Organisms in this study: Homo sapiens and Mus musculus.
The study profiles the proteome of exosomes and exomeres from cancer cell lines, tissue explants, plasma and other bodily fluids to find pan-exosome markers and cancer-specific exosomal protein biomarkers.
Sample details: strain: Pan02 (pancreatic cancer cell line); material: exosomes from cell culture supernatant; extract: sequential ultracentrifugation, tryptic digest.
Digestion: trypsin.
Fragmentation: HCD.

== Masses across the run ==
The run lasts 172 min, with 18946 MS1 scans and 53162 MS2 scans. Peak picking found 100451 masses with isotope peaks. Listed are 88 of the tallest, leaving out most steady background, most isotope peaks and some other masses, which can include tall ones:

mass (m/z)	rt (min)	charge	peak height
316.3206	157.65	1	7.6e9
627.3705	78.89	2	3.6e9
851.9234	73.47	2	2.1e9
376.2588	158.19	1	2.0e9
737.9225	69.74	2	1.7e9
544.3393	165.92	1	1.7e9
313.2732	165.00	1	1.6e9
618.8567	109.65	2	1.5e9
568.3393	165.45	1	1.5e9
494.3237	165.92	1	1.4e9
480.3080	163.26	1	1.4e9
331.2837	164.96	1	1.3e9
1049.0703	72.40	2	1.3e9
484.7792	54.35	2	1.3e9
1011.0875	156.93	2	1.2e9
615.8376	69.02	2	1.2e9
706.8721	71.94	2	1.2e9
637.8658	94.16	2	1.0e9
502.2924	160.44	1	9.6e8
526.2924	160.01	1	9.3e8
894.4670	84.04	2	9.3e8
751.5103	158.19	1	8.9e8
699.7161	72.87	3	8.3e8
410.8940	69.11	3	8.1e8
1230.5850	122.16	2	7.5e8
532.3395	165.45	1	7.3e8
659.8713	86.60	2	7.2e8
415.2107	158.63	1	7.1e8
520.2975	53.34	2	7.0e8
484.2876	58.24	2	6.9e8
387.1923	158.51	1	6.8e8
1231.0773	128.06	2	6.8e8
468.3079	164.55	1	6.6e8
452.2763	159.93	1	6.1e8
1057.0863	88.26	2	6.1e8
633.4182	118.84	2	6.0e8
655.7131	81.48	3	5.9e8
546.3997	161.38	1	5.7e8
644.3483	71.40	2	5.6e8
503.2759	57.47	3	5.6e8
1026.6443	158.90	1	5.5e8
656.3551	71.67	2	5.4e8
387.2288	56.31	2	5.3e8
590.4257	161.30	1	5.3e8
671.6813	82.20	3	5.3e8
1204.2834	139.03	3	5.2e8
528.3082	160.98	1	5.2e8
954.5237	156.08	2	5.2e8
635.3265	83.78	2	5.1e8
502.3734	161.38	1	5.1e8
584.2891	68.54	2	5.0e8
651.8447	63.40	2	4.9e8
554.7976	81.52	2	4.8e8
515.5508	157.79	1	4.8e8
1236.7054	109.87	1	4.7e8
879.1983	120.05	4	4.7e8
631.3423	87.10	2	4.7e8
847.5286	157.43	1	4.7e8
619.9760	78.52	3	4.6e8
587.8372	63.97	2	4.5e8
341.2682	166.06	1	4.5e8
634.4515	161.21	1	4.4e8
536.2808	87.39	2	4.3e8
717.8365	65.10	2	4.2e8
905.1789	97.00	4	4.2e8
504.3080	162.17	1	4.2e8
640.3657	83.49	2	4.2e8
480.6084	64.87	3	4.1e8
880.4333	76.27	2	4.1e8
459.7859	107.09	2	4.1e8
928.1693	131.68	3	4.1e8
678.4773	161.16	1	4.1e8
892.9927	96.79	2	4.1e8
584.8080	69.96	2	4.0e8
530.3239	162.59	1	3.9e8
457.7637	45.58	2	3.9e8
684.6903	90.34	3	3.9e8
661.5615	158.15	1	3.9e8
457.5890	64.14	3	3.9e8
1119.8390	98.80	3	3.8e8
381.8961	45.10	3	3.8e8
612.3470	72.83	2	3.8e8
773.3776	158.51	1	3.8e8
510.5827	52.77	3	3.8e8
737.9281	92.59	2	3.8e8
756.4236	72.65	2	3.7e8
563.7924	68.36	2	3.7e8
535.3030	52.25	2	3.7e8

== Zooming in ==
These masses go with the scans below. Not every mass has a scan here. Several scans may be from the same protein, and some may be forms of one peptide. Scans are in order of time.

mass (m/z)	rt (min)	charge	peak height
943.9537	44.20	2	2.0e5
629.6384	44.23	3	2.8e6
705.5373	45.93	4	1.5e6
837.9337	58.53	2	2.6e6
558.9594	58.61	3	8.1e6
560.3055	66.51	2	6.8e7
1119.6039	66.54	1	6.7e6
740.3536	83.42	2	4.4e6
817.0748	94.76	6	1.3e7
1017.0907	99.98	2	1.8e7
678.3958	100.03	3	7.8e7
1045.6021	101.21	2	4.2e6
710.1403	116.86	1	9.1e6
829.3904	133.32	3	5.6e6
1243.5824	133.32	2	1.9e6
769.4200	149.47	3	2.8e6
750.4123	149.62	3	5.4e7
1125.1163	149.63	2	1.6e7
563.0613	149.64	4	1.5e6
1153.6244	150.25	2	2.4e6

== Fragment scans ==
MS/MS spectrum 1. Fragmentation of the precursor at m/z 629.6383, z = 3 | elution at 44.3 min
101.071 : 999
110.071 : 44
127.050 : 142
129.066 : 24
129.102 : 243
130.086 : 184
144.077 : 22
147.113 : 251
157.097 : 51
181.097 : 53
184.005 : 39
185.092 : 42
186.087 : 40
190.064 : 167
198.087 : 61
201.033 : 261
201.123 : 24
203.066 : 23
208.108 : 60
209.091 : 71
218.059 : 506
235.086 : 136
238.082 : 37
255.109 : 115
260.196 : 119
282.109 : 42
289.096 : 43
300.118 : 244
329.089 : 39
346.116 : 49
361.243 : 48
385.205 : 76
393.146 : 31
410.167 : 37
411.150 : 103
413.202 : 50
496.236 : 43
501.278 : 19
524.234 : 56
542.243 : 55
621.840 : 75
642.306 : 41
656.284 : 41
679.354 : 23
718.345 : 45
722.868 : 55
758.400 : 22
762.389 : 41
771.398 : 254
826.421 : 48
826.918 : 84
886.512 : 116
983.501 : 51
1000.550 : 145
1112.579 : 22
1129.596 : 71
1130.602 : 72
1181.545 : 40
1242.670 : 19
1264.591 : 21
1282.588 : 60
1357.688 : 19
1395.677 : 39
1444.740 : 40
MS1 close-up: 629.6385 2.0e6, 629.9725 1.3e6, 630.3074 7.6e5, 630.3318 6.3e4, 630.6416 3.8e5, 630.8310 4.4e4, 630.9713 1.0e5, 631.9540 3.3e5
Identified fragments:
* 147.11 = y1 +K
* 260.20 = y2 +I
* 361.24 = y3 +T
* 886.51 = y8
* 1000.55 = y9 +N
* 1129.60 = y10 +E
* 1242.67 = y11 +I
* 621.84 = y11++
* 1357.69 = y12 +D
* 679.35 = y12++
* 1444.74 = y13 +S
* 722.87 = y13++
* 771.40 = y14++ +P
* 218.06 = b2 +GC[Carbamidomethyl]
* 346.12 = b3 +Q
* 656.28 = b12++
* 129.10 = y1-H2O
* 130.09 = y1-NH3
* 1112.58 = y10-NH3
* 762.39 = y14-H2O++
* 826.42 = y15-H2O++
* 826.92 = y15-NH3++
* 329.09 = b3-NH3
* 190.06 = a2
* 282.11 = int PSD-H2O
* 300.12 = int PSD
* 413.20 = int PSDI
* 542.24 = int PSDIE
* 101.07 = imm Q
* 1130.60 = y10 13C
Best hit: GC[Carbamidomethyl]QPSDIENPRGSQTIK, 99%
From: Integrin beta-1 (Itgb1, P09055)

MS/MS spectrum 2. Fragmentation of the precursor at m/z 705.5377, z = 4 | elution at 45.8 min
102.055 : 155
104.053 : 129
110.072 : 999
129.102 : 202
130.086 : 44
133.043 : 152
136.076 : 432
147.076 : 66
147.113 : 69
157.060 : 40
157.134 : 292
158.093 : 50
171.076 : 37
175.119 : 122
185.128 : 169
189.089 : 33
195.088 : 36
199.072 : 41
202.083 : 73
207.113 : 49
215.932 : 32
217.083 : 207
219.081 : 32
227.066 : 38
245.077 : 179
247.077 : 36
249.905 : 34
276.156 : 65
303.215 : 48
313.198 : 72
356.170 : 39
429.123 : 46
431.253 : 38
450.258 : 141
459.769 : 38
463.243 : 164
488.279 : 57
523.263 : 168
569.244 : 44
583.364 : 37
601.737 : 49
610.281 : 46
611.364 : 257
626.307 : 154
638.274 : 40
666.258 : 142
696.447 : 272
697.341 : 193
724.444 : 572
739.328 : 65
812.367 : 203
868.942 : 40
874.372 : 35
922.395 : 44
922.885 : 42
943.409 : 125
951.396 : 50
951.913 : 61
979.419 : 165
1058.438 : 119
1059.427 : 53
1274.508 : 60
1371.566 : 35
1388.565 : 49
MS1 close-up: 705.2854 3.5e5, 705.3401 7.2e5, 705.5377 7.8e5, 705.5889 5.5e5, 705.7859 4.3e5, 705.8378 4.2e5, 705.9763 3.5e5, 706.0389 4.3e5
Identified fragments:
* 147.11 = y1 +K
* 303.22 = y2 +R
* 463.24 = y3 +C[Carbamidomethyl]
* 626.31 = y4 +Y
* 697.34 = y5 +A
* 812.37 = y6 +D
* 943.41 = y7 +M
* 1058.44 = y8 +D
* 1274.51 = y10 +SE
* 1388.57 = y11 +N
* 313.20 = b3 +VGR
* 450.26 = b4 +H
* 610.28 = b5 +C[Carbamidomethyl]
* 739.33 = b6 +E
* 601.74 = b10++
* 666.26 = b11++ +E
* 130.09 = y1-NH3
* 129.10 = a2
* 171.08 = int ST-H2O
* 189.09 = int ST
* 199.07 = int TD-H2O
* 202.08 = int NS
* 217.08 = int TD
* 227.07 = int DE-H2O
* 245.08 = int DE
* 102.06 = imm E
* 104.05 = imm M
* 110.07 = imm H
* 133.04 = imm C(cam)
* 136.08 = imm Y
Best hit: VGRHC[Carbamidomethyl]EC[Carbamidomethyl]STDEVNSEDMDAYC[Carbamidomethyl]RK with an M+1 precursor, 99%
From: Integrin beta-1 (Itgb1, P09055)

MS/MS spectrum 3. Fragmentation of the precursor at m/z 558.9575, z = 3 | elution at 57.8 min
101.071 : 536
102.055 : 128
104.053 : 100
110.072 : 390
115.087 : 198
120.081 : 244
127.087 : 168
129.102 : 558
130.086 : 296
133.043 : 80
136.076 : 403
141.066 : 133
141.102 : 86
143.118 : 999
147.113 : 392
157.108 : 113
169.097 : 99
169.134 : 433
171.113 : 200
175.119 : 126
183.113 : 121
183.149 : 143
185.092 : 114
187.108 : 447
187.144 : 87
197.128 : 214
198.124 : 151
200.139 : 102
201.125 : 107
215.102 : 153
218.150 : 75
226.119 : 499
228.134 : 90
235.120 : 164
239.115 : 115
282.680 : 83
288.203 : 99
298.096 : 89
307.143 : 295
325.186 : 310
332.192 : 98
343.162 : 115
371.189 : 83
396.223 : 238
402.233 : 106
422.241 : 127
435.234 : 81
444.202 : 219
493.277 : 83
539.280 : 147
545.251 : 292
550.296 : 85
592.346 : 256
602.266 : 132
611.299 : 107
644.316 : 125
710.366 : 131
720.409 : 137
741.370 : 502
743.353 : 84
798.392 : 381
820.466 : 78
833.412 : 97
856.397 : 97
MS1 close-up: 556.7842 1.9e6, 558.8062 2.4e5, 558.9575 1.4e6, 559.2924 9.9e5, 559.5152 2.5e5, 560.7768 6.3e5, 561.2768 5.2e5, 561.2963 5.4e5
Identified fragments:
* 147.11 = y1 +K
* 307.14 = y2 +C[Carbamidomethyl]
* 444.20 = y3 +H
* 545.25 = y4 +T
* 644.32 = y5 +V
* 741.37 = y6 +P
* 371.19 = y6++
* 856.40 = y7 +D
* 171.11 = b1 +[Carbamidomethyl]-L
* 396.22 = b3 +PQ
* 493.28 = b4 +P
* 592.35 = b5 +V
* 720.41 = b6 +Q
* 129.10 = y1-H2O
* 130.09 = y1-NH3
* 143.12 = a1
* 325.19 = int QPV
* 343.16 = int QVD
* 422.24 = int PQPV
* 435.23 = int PVTH
* 539.28 = int PVQVD
* 550.30 = int PQPVQ
* 101.07 = imm Q
* 110.07 = imm H
* 133.04 = imm C(cam)
Best hit: [Carbamidomethyl]-LPQPVQVDPVTHC[Carbamidomethyl]K, 90%
From: Integrin beta-1 (Itgb1, P09055)

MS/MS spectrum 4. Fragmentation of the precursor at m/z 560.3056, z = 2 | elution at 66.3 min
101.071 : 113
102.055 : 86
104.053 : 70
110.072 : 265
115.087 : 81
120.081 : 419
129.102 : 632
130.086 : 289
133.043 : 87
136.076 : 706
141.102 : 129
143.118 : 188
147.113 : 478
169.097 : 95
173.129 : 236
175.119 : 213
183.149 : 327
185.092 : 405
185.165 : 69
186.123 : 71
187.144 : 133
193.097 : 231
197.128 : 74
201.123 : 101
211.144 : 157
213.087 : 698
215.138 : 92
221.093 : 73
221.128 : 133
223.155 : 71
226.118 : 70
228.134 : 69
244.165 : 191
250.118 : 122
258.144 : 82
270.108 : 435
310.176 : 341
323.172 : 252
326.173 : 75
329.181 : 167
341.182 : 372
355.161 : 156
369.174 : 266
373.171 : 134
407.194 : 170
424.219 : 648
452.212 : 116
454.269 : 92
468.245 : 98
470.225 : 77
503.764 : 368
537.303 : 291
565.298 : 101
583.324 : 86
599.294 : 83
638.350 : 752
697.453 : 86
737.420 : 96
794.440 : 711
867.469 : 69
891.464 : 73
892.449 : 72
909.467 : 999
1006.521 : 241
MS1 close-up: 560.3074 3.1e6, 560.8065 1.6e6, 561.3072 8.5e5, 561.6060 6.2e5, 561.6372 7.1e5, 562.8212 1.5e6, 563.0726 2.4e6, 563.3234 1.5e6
Identified fragments:
* 147.11 = y1 +K
* 310.18 = y2 +Y
* 424.22 = y3 +N
* 537.30 = y4 +I
* 638.35 = y5 +T
* 737.42 = y6 +V
* 794.44 = y7 +G
* 909.47 = y8 +D
* 1006.52 = y9 +P
* 503.76 = y9++
* 211.14 = b2 +LP
* 326.17 = b3 +D
* 129.10 = y1-H2O
* 130.09 = y1-NH3
* 407.19 = y3-NH3
* 891.46 = y8-H2O
* 892.45 = y8-NH3
* 565.30 = b6-H2O
* 183.15 = a2
* 173.13 = int VT-CO
* 185.09 = int PD-CO
* 187.14 = int TI-CO
* 197.13 = int TI-H2O
* 201.12 = int VT
* 213.09 = int PD
* 215.14 = int TI
* 228.13 = int IN
* 258.14 = int GVT
* 270.11 = int PDG
* 329.18 = int TIN
* 369.17 = int PDGV
* 373.17 = int DGVT
* 470.23 = int PDGVT
* 136.08 = imm Y
Best hit: LPDGVTINYK, 99%
From: Integrin beta-1 (Itgb1, P09055)

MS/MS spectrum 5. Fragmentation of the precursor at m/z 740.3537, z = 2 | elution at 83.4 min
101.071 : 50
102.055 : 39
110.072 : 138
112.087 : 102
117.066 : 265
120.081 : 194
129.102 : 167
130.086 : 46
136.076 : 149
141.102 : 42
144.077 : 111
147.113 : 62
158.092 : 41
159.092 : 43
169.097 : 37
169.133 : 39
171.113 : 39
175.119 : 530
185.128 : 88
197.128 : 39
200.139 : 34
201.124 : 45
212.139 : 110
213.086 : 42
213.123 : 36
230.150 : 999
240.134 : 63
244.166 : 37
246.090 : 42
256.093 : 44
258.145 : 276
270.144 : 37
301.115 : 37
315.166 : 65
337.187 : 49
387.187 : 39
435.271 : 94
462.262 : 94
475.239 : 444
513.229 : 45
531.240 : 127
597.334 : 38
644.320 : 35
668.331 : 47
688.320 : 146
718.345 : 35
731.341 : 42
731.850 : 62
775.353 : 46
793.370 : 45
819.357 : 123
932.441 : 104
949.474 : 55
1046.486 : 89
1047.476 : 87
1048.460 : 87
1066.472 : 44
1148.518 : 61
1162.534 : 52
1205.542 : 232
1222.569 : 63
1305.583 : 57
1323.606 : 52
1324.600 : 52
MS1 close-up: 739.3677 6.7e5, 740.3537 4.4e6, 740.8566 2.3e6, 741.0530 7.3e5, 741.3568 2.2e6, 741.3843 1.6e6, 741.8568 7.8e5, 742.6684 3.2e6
Identified fragments:
* 175.12 = y1 +R
* 462.26 = y3 +MR
* 949.47 = y7
* 475.24 = y7++
* 1222.57 = y10 +GTD
* 668.33 = y11++ +L
* 258.15 = b2 +[Carbamidomethyl]-SL
* 315.17 = b3 +G
* 531.24 = b5 +TD
* 644.32 = b6 +L
* 775.35 = b7 +M
* 1305.58 = b11
* 158.09 = y1-NH3
* 688.32 = y5-NH3
* 819.36 = y6-NH3
* 932.44 = y7-NH3
* 1046.49 = y8-H2O
* 1047.48 = y8-NH3
* 1148.52 = y9-NH3
* 1205.54 = y10-NH3
* 240.13 = b2-H2O
* 513.23 = b5-H2O
* 117.07 = a1
* 230.15 = a2
* 731.34 = prec-H2O++
* 731.85 = prec-NH3++
* 171.11 = int LG
* 246.09 = int MN
* 387.19 = int LGTD
* 102.06 = imm E
* 112.09 = imm R-NH3
Best hit: [Carbamidomethyl]-SLGTDLMNEMRR, 90%
From: Integrin beta-1 (Itgb1, P09055)

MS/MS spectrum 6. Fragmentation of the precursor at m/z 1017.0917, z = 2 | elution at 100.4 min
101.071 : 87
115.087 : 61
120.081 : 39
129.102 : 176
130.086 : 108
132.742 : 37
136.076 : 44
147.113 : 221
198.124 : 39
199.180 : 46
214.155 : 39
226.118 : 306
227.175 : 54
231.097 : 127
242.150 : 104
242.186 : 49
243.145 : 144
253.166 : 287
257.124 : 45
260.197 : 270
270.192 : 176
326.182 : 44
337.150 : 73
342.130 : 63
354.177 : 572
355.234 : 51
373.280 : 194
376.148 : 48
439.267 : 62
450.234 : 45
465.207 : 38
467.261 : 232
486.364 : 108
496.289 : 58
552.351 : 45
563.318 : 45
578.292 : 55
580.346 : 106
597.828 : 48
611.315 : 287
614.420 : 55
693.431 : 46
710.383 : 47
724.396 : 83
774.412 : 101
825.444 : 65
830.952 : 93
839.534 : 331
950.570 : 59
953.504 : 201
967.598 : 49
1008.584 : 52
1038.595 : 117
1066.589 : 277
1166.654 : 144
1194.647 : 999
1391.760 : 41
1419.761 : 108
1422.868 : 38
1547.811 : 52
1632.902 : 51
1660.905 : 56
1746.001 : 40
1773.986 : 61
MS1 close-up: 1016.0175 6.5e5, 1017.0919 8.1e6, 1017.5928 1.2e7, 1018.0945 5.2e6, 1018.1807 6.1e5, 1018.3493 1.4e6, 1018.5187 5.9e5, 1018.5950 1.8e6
Identified fragments:
* 147.11 = y1 +K
* 260.20 = y2 +L
* 373.28 = y3 +L
* 486.36 = y4 +L
* 614.42 = y5 +Q
* 839.53 = y7 +PQ
* 967.60 = y8 +Q
* 1422.87 = y12
* 270.19 = b2 +LR
* 496.29 = b4 +PE
* 611.32 = b5 +D
* 724.40 = b6 +I
* 825.44 = b7 +T
* 953.50 = b8 +Q
* 1066.59 = b9 +I
* 1194.65 = b10 +Q
* 597.83 = b10++
* 1419.76 = b12 +PQ
* 710.38 = b12++
* 1547.81 = b13 +Q
* 774.41 = b13++
* 1660.91 = b14 +L
* 830.95 = b14++
* 1773.99 = b15 +L
* 129.10 = y1-H2O
* 130.09 = y1-NH3
* 242.19 = y2-H2O
* 950.57 = y8-NH3
* 253.17 = b2-NH3
* 1038.60 = a9
* 1166.65 = a10
* 1391.76 = a12
* 1632.90 = a14
* 1746.00 = a15
* 1008.58 = prec-NH3++
* 198.12 = int QP-CO
* 199.18 = int LL-CO
* 214.16 = int QI-CO
* 226.12 = int QP
* 227.18 = int LL
* 242.15 = int QI
* 257.12 = int QQ
* 342.13 = int PED
* 354.18 = int QPQ
* 355.23 = int QLL
* 467.26 = int QIQP
* 580.35 = int PQQLL
* 693.43 = int PQQLLL
* 101.07 = imm Q
Best hit: LRPEDITQIQPQQLLLK, 99%
From: Integrin beta-1 (Itgb1, P09055)

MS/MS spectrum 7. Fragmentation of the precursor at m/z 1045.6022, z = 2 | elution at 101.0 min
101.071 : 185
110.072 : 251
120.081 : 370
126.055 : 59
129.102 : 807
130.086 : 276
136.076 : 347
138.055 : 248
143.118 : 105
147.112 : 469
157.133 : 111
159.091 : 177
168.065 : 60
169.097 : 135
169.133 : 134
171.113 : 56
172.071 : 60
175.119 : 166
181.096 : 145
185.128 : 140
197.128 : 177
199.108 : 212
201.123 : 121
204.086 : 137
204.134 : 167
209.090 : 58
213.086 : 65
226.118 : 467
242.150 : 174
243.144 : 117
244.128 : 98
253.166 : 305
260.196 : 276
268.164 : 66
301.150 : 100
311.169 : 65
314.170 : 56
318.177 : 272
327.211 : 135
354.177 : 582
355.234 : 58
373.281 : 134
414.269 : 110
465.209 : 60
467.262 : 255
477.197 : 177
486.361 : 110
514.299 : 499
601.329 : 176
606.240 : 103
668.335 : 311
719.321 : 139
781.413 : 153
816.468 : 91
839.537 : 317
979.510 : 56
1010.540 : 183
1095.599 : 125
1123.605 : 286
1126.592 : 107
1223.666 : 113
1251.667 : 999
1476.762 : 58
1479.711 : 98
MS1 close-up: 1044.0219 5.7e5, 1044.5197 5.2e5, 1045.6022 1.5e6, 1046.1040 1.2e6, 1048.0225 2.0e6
Against scan 6, the neutral mass is about 57.02 Da heavier. Recurring here: scan 6's y1, y2, y3, y4 and y7. Moved by the same mass: that scan's b2 to 327.21, b5 to 668.34, b6 to 781.41, b8 to 1010.54, b9 to 1123.61.
Identified fragments:
* 147.11 = y1 +K
* 260.20 = y2 +L
* 373.28 = y3 +L
* 486.36 = y4 +L
* 839.54 = y7 +PQQ
* 171.11 = b1 +[Carbamidomethyl]-L
* 327.21 = b2 +R
* 668.34 = b5 +PED
* 781.41 = b6 +I
* 1010.54 = b8 +TQ
* 1123.61 = b9 +I
* 1251.67 = b10 +Q
* 1476.76 = b12 +PQ
* 129.10 = y1-H2O
* 130.09 = y1-NH3
* 143.12 = a1
* 1223.67 = a10
* 354.18 = int QPQ
* 355.23 = int QLL
* 467.26 = int QIQP
* 101.07 = imm Q
Best hit: [Carbamidomethyl]-LRPEDITQIQPQQLLLK, 60%; or LRPE[Carbamidomethyl]DITQIQPQQLLLK, 10%; or LRPED[Carbamidomethyl]ITQIQPQQLLLK, 10%; or something unlisted, 20%
From: Integrin beta-1 (Itgb1, P09055), if the peptide is right

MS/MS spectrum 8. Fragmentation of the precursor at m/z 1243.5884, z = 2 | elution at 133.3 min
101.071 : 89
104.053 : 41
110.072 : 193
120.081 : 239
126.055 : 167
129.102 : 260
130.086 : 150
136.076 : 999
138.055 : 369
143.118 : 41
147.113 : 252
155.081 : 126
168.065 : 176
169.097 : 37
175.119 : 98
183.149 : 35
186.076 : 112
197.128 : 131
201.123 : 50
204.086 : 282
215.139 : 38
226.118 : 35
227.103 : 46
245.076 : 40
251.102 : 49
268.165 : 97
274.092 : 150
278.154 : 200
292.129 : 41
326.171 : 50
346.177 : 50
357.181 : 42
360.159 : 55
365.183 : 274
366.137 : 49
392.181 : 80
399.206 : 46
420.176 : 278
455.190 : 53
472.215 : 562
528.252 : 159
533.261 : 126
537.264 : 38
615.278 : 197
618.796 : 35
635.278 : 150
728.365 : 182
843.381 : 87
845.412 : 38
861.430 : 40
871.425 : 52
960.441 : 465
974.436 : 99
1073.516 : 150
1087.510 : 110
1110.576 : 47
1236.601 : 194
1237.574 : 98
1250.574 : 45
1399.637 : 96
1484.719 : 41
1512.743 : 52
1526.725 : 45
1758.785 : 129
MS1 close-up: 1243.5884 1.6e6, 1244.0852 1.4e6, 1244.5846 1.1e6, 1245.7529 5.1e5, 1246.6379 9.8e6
Identified fragments:
* 147.11 = y1 +K
* 278.15 = y2 +M
* 365.18 = y3 +S
* 528.25 = y4 +Y
* 615.28 = y5 +S
* 728.37 = y6 +L
* 843.38 = y7 +D
* 974.44 = y8 +M
* 1087.51 = y9 +L
* 1250.57 = y10 +Y
* 1526.73 = y12 +LY
* 357.18 = b3 +RAE
* 472.22 = b4 +D
* 635.28 = b5 +Y
* 845.41 = b7 +PI
* 960.44 = b8 +D
* 1073.52 = b9 +L
* 1236.60 = b10 +Y
* 618.80 = b10++
* 1399.64 = b11 +Y
* 1512.74 = b12 +L
* 1758.79 = b14 +MD
* 129.10 = y1-H2O
* 130.09 = y1-NH3
* 455.19 = b4-NH3
* 201.12 = int LS
* 245.08 = int ED
* 251.10 = int SY
* 326.17 = int PID
* 360.16 = int LMD
* 392.18 = int DLY
* 104.05 = imm M
* 136.08 = imm Y
Best hit: RAEDYPIDLYYLMDLSYSMK, 99%
From: Integrin beta-1 (Itgb1, P09055)

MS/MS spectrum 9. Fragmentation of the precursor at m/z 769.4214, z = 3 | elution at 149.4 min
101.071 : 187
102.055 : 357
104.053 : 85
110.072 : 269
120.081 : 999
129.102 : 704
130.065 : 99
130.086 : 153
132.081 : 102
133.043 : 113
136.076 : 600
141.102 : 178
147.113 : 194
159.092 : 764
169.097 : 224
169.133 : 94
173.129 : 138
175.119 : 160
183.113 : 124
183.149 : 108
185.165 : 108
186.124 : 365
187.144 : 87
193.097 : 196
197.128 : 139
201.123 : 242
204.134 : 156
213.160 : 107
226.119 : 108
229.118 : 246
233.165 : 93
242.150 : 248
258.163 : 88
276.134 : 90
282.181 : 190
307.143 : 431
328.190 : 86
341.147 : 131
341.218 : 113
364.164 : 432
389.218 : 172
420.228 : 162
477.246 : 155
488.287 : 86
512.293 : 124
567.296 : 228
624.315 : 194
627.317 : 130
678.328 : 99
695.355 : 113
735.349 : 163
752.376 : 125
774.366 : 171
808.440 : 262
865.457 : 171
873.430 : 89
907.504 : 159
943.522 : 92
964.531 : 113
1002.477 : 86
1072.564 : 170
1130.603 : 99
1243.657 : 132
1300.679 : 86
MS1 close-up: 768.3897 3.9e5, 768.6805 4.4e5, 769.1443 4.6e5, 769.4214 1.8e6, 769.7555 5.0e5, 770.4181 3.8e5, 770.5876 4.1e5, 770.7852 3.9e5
Identified fragments:
* 147.11 = y1 +K
* 307.14 = y2 +C[Carbamidomethyl]
* 420.23 = y3 +I
* 567.30 = y4 +F
* 695.36 = y5 +Q
* 808.44 = y6 +L
* 907.50 = y7 +V
* 943.52 = b8
* 1072.56 = b9 +E
* 1300.68 = b11 +VE
* 129.10 = y1-H2O
* 130.09 = y1-NH3
* 678.33 = y5-NH3
* 282.18 = b2-NH3
* 141.10 = b2-H2O++
* 341.22 = int VLQ
* 389.22 = int LQF
* 488.29 = int VLQF
* 101.07 = imm Q
* 102.06 = imm E
* 120.08 = imm F
* 133.04 = imm C(cam)
Best hit: [Carbamidomethyl]-IKPLGFTEEVEVVLQFIC[Carbamidomethyl]K, 55%; or IK[Carbamidomethyl]PLGFTEEVEVVLQFIC[Carbamidomethyl]K, 15%; or something unlisted, 30%
From: Integrin beta-1 (Itgb1, P09055), if the peptide is right

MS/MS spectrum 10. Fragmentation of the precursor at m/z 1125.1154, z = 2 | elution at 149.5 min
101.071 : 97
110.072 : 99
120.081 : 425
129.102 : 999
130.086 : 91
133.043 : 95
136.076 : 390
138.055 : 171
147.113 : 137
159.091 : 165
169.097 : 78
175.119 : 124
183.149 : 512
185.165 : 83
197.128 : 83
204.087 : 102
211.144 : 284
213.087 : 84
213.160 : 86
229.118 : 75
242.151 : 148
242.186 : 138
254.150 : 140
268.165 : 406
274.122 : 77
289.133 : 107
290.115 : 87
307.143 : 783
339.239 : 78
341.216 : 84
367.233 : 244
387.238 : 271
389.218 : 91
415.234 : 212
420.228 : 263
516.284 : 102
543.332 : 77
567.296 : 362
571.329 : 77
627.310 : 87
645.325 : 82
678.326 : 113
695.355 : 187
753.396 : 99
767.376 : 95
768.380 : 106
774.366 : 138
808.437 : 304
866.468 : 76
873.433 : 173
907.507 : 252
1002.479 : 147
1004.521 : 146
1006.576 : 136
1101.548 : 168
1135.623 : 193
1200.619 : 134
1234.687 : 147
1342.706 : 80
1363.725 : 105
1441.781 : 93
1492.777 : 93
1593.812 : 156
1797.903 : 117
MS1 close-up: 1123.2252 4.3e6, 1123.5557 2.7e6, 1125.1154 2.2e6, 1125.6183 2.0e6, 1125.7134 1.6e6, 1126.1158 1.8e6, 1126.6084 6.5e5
Identified fragments:
* 147.11 = y1 +K
* 307.14 = y2 +C[Carbamidomethyl]
* 420.23 = y3 +I
* 567.30 = y4 +F
* 695.36 = y5 +Q
* 808.44 = y6 +L
* 907.51 = y7 +V
* 1006.58 = y8 +V
* 1135.62 = y9 +E
* 1234.69 = y10 +V
* 1363.73 = y11 +E
* 1492.78 = y12 +E
* 1593.81 = y13 +T
* 1797.90 = y15 +GF
* 1004.52 = y17++ +PL
* 242.19 = b2 +IK
* 339.24 = b3 +P
* 1441.78 = b13
* 129.10 = y1-H2O
* 130.09 = y1-NH3
* 289.13 = y2-H2O
* 290.12 = y2-NH3
* 678.33 = y5-NH3
* 268.17 = int PLG
* 341.22 = int VLQ
* 389.22 = int LQF
* 415.23 = int PLGF
* 516.28 = int PLGFT
* 645.33 = int PLGFTE
* 101.07 = imm Q
* 120.08 = imm F
* 133.04 = imm C(cam)
Best hit: IKPLGFTEEVEVVLQFIC[Carbamidomethyl]K, 99%
From: Integrin beta-1 (Itgb1, P09055)

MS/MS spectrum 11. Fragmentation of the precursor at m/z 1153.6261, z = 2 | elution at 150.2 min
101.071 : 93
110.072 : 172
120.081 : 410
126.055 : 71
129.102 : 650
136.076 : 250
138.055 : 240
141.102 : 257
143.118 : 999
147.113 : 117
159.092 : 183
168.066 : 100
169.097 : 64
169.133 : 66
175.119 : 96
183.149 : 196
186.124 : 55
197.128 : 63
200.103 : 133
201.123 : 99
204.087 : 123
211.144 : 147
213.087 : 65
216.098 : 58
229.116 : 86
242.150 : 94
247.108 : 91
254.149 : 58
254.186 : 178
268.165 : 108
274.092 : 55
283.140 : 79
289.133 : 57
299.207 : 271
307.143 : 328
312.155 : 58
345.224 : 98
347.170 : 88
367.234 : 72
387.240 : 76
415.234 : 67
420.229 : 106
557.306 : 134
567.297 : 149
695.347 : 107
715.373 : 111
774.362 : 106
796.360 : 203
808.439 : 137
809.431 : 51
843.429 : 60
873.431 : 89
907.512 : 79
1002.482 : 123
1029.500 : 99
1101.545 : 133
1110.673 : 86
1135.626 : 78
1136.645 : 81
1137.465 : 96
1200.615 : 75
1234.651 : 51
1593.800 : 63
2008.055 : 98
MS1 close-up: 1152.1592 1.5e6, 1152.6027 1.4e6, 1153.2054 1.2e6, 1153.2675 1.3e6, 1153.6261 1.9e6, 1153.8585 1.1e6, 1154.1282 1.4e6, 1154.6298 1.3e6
Relative to scan 10, this peptide measures about 57.02 Da heavier. Shared peaks include scan 10's y2, y3, y4, y5, y6, y7, y9 and y13. Moved by the same mass: scan 10's b2 to 299.21.
Identified fragments:
* 147.11 = y1 +K
* 307.14 = y2 +C[Carbamidomethyl]
* 420.23 = y3 +I
* 567.30 = y4 +F
* 695.35 = y5 +Q
* 808.44 = y6 +L
* 907.51 = y7 +V
* 1135.63 = y9 +EV
* 1593.80 = y13
* 2008.06 = y17
* 299.21 = b2 +[Carbamidomethyl]-IK
* 129.10 = y1-H2O
* 289.13 = y2-H2O
* 143.12 = a1
* 268.17 = int PLG
* 415.23 = int PLGF
* 101.07 = imm Q
* 120.08 = imm F
Best hit: [Carbamidomethyl]-IKPLGFTEEVEVVLQFIC[Carbamidomethyl]K, 60%; or IK[Carbamidomethyl]PLGFTEEVEVVLQFIC[Carbamidomethyl]K, 15%; or something unlisted, 25%
From: Integrin beta-1 (Itgb1, P09055), if the peptide is right

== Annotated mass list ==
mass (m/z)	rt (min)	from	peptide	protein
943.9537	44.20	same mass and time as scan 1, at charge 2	GC[Carbamidomethyl]QPSDIENPRGSQTIK	Itgb1
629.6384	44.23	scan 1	GC[Carbamidomethyl]QPSDIENPRGSQTIK	Itgb1
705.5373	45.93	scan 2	VGRHC[Carbamidomethyl]EC[Carbamidomethyl]STDEVNSEDMDAYC[Carbamidomethyl]RK with an M+1 precursor	Itgb1
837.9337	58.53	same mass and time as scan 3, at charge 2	[Carbamidomethyl]-LPQPVQVDPVTHC[Carbamidomethyl]K	Itgb1
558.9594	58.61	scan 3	[Carbamidomethyl]-LPQPVQVDPVTHC[Carbamidomethyl]K	Itgb1
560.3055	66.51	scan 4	LPDGVTINYK	Itgb1
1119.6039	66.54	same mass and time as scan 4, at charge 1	LPDGVTINYK	Itgb1
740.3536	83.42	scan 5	[Carbamidomethyl]-SLGTDLMNEMRR	Itgb1
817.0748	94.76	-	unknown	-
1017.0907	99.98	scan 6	LRPEDITQIQPQQLLLK	Itgb1
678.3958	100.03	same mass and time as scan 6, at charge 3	LRPEDITQIQPQQLLLK	Itgb1
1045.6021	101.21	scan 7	[Carbamidomethyl]-LRPEDITQIQPQQLLLK (uncertain)	Itgb1, if the peptide is right
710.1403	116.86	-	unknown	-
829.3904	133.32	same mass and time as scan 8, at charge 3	RAEDYPIDLYYLMDLSYSMK	Itgb1
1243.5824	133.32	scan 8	RAEDYPIDLYYLMDLSYSMK	Itgb1
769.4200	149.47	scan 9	[Carbamidomethyl]-IKPLGFTEEVEVVLQFIC[Carbamidomethyl]K (uncertain)	Itgb1, if the peptide is right
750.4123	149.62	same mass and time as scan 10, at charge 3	IKPLGFTEEVEVVLQFIC[Carbamidomethyl]K	Itgb1
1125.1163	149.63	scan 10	IKPLGFTEEVEVVLQFIC[Carbamidomethyl]K	Itgb1
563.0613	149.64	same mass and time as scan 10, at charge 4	IKPLGFTEEVEVVLQFIC[Carbamidomethyl]K	Itgb1
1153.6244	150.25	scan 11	[Carbamidomethyl]-IKPLGFTEEVEVVLQFIC[Carbamidomethyl]K (uncertain)	Itgb1, if the peptide is right

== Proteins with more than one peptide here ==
- Scans 1, 2, 3, 4, 5, 6, 8 and 10: 8 peptides of Integrin beta-1 (Itgb1, P09055). These scans cover residues 74-90, 106-122, 137-156, 164-175, 389-398, 445-463, 496-518 and 679-692 of its 798 residues. Scans 7, 9 and 11 may belong here too.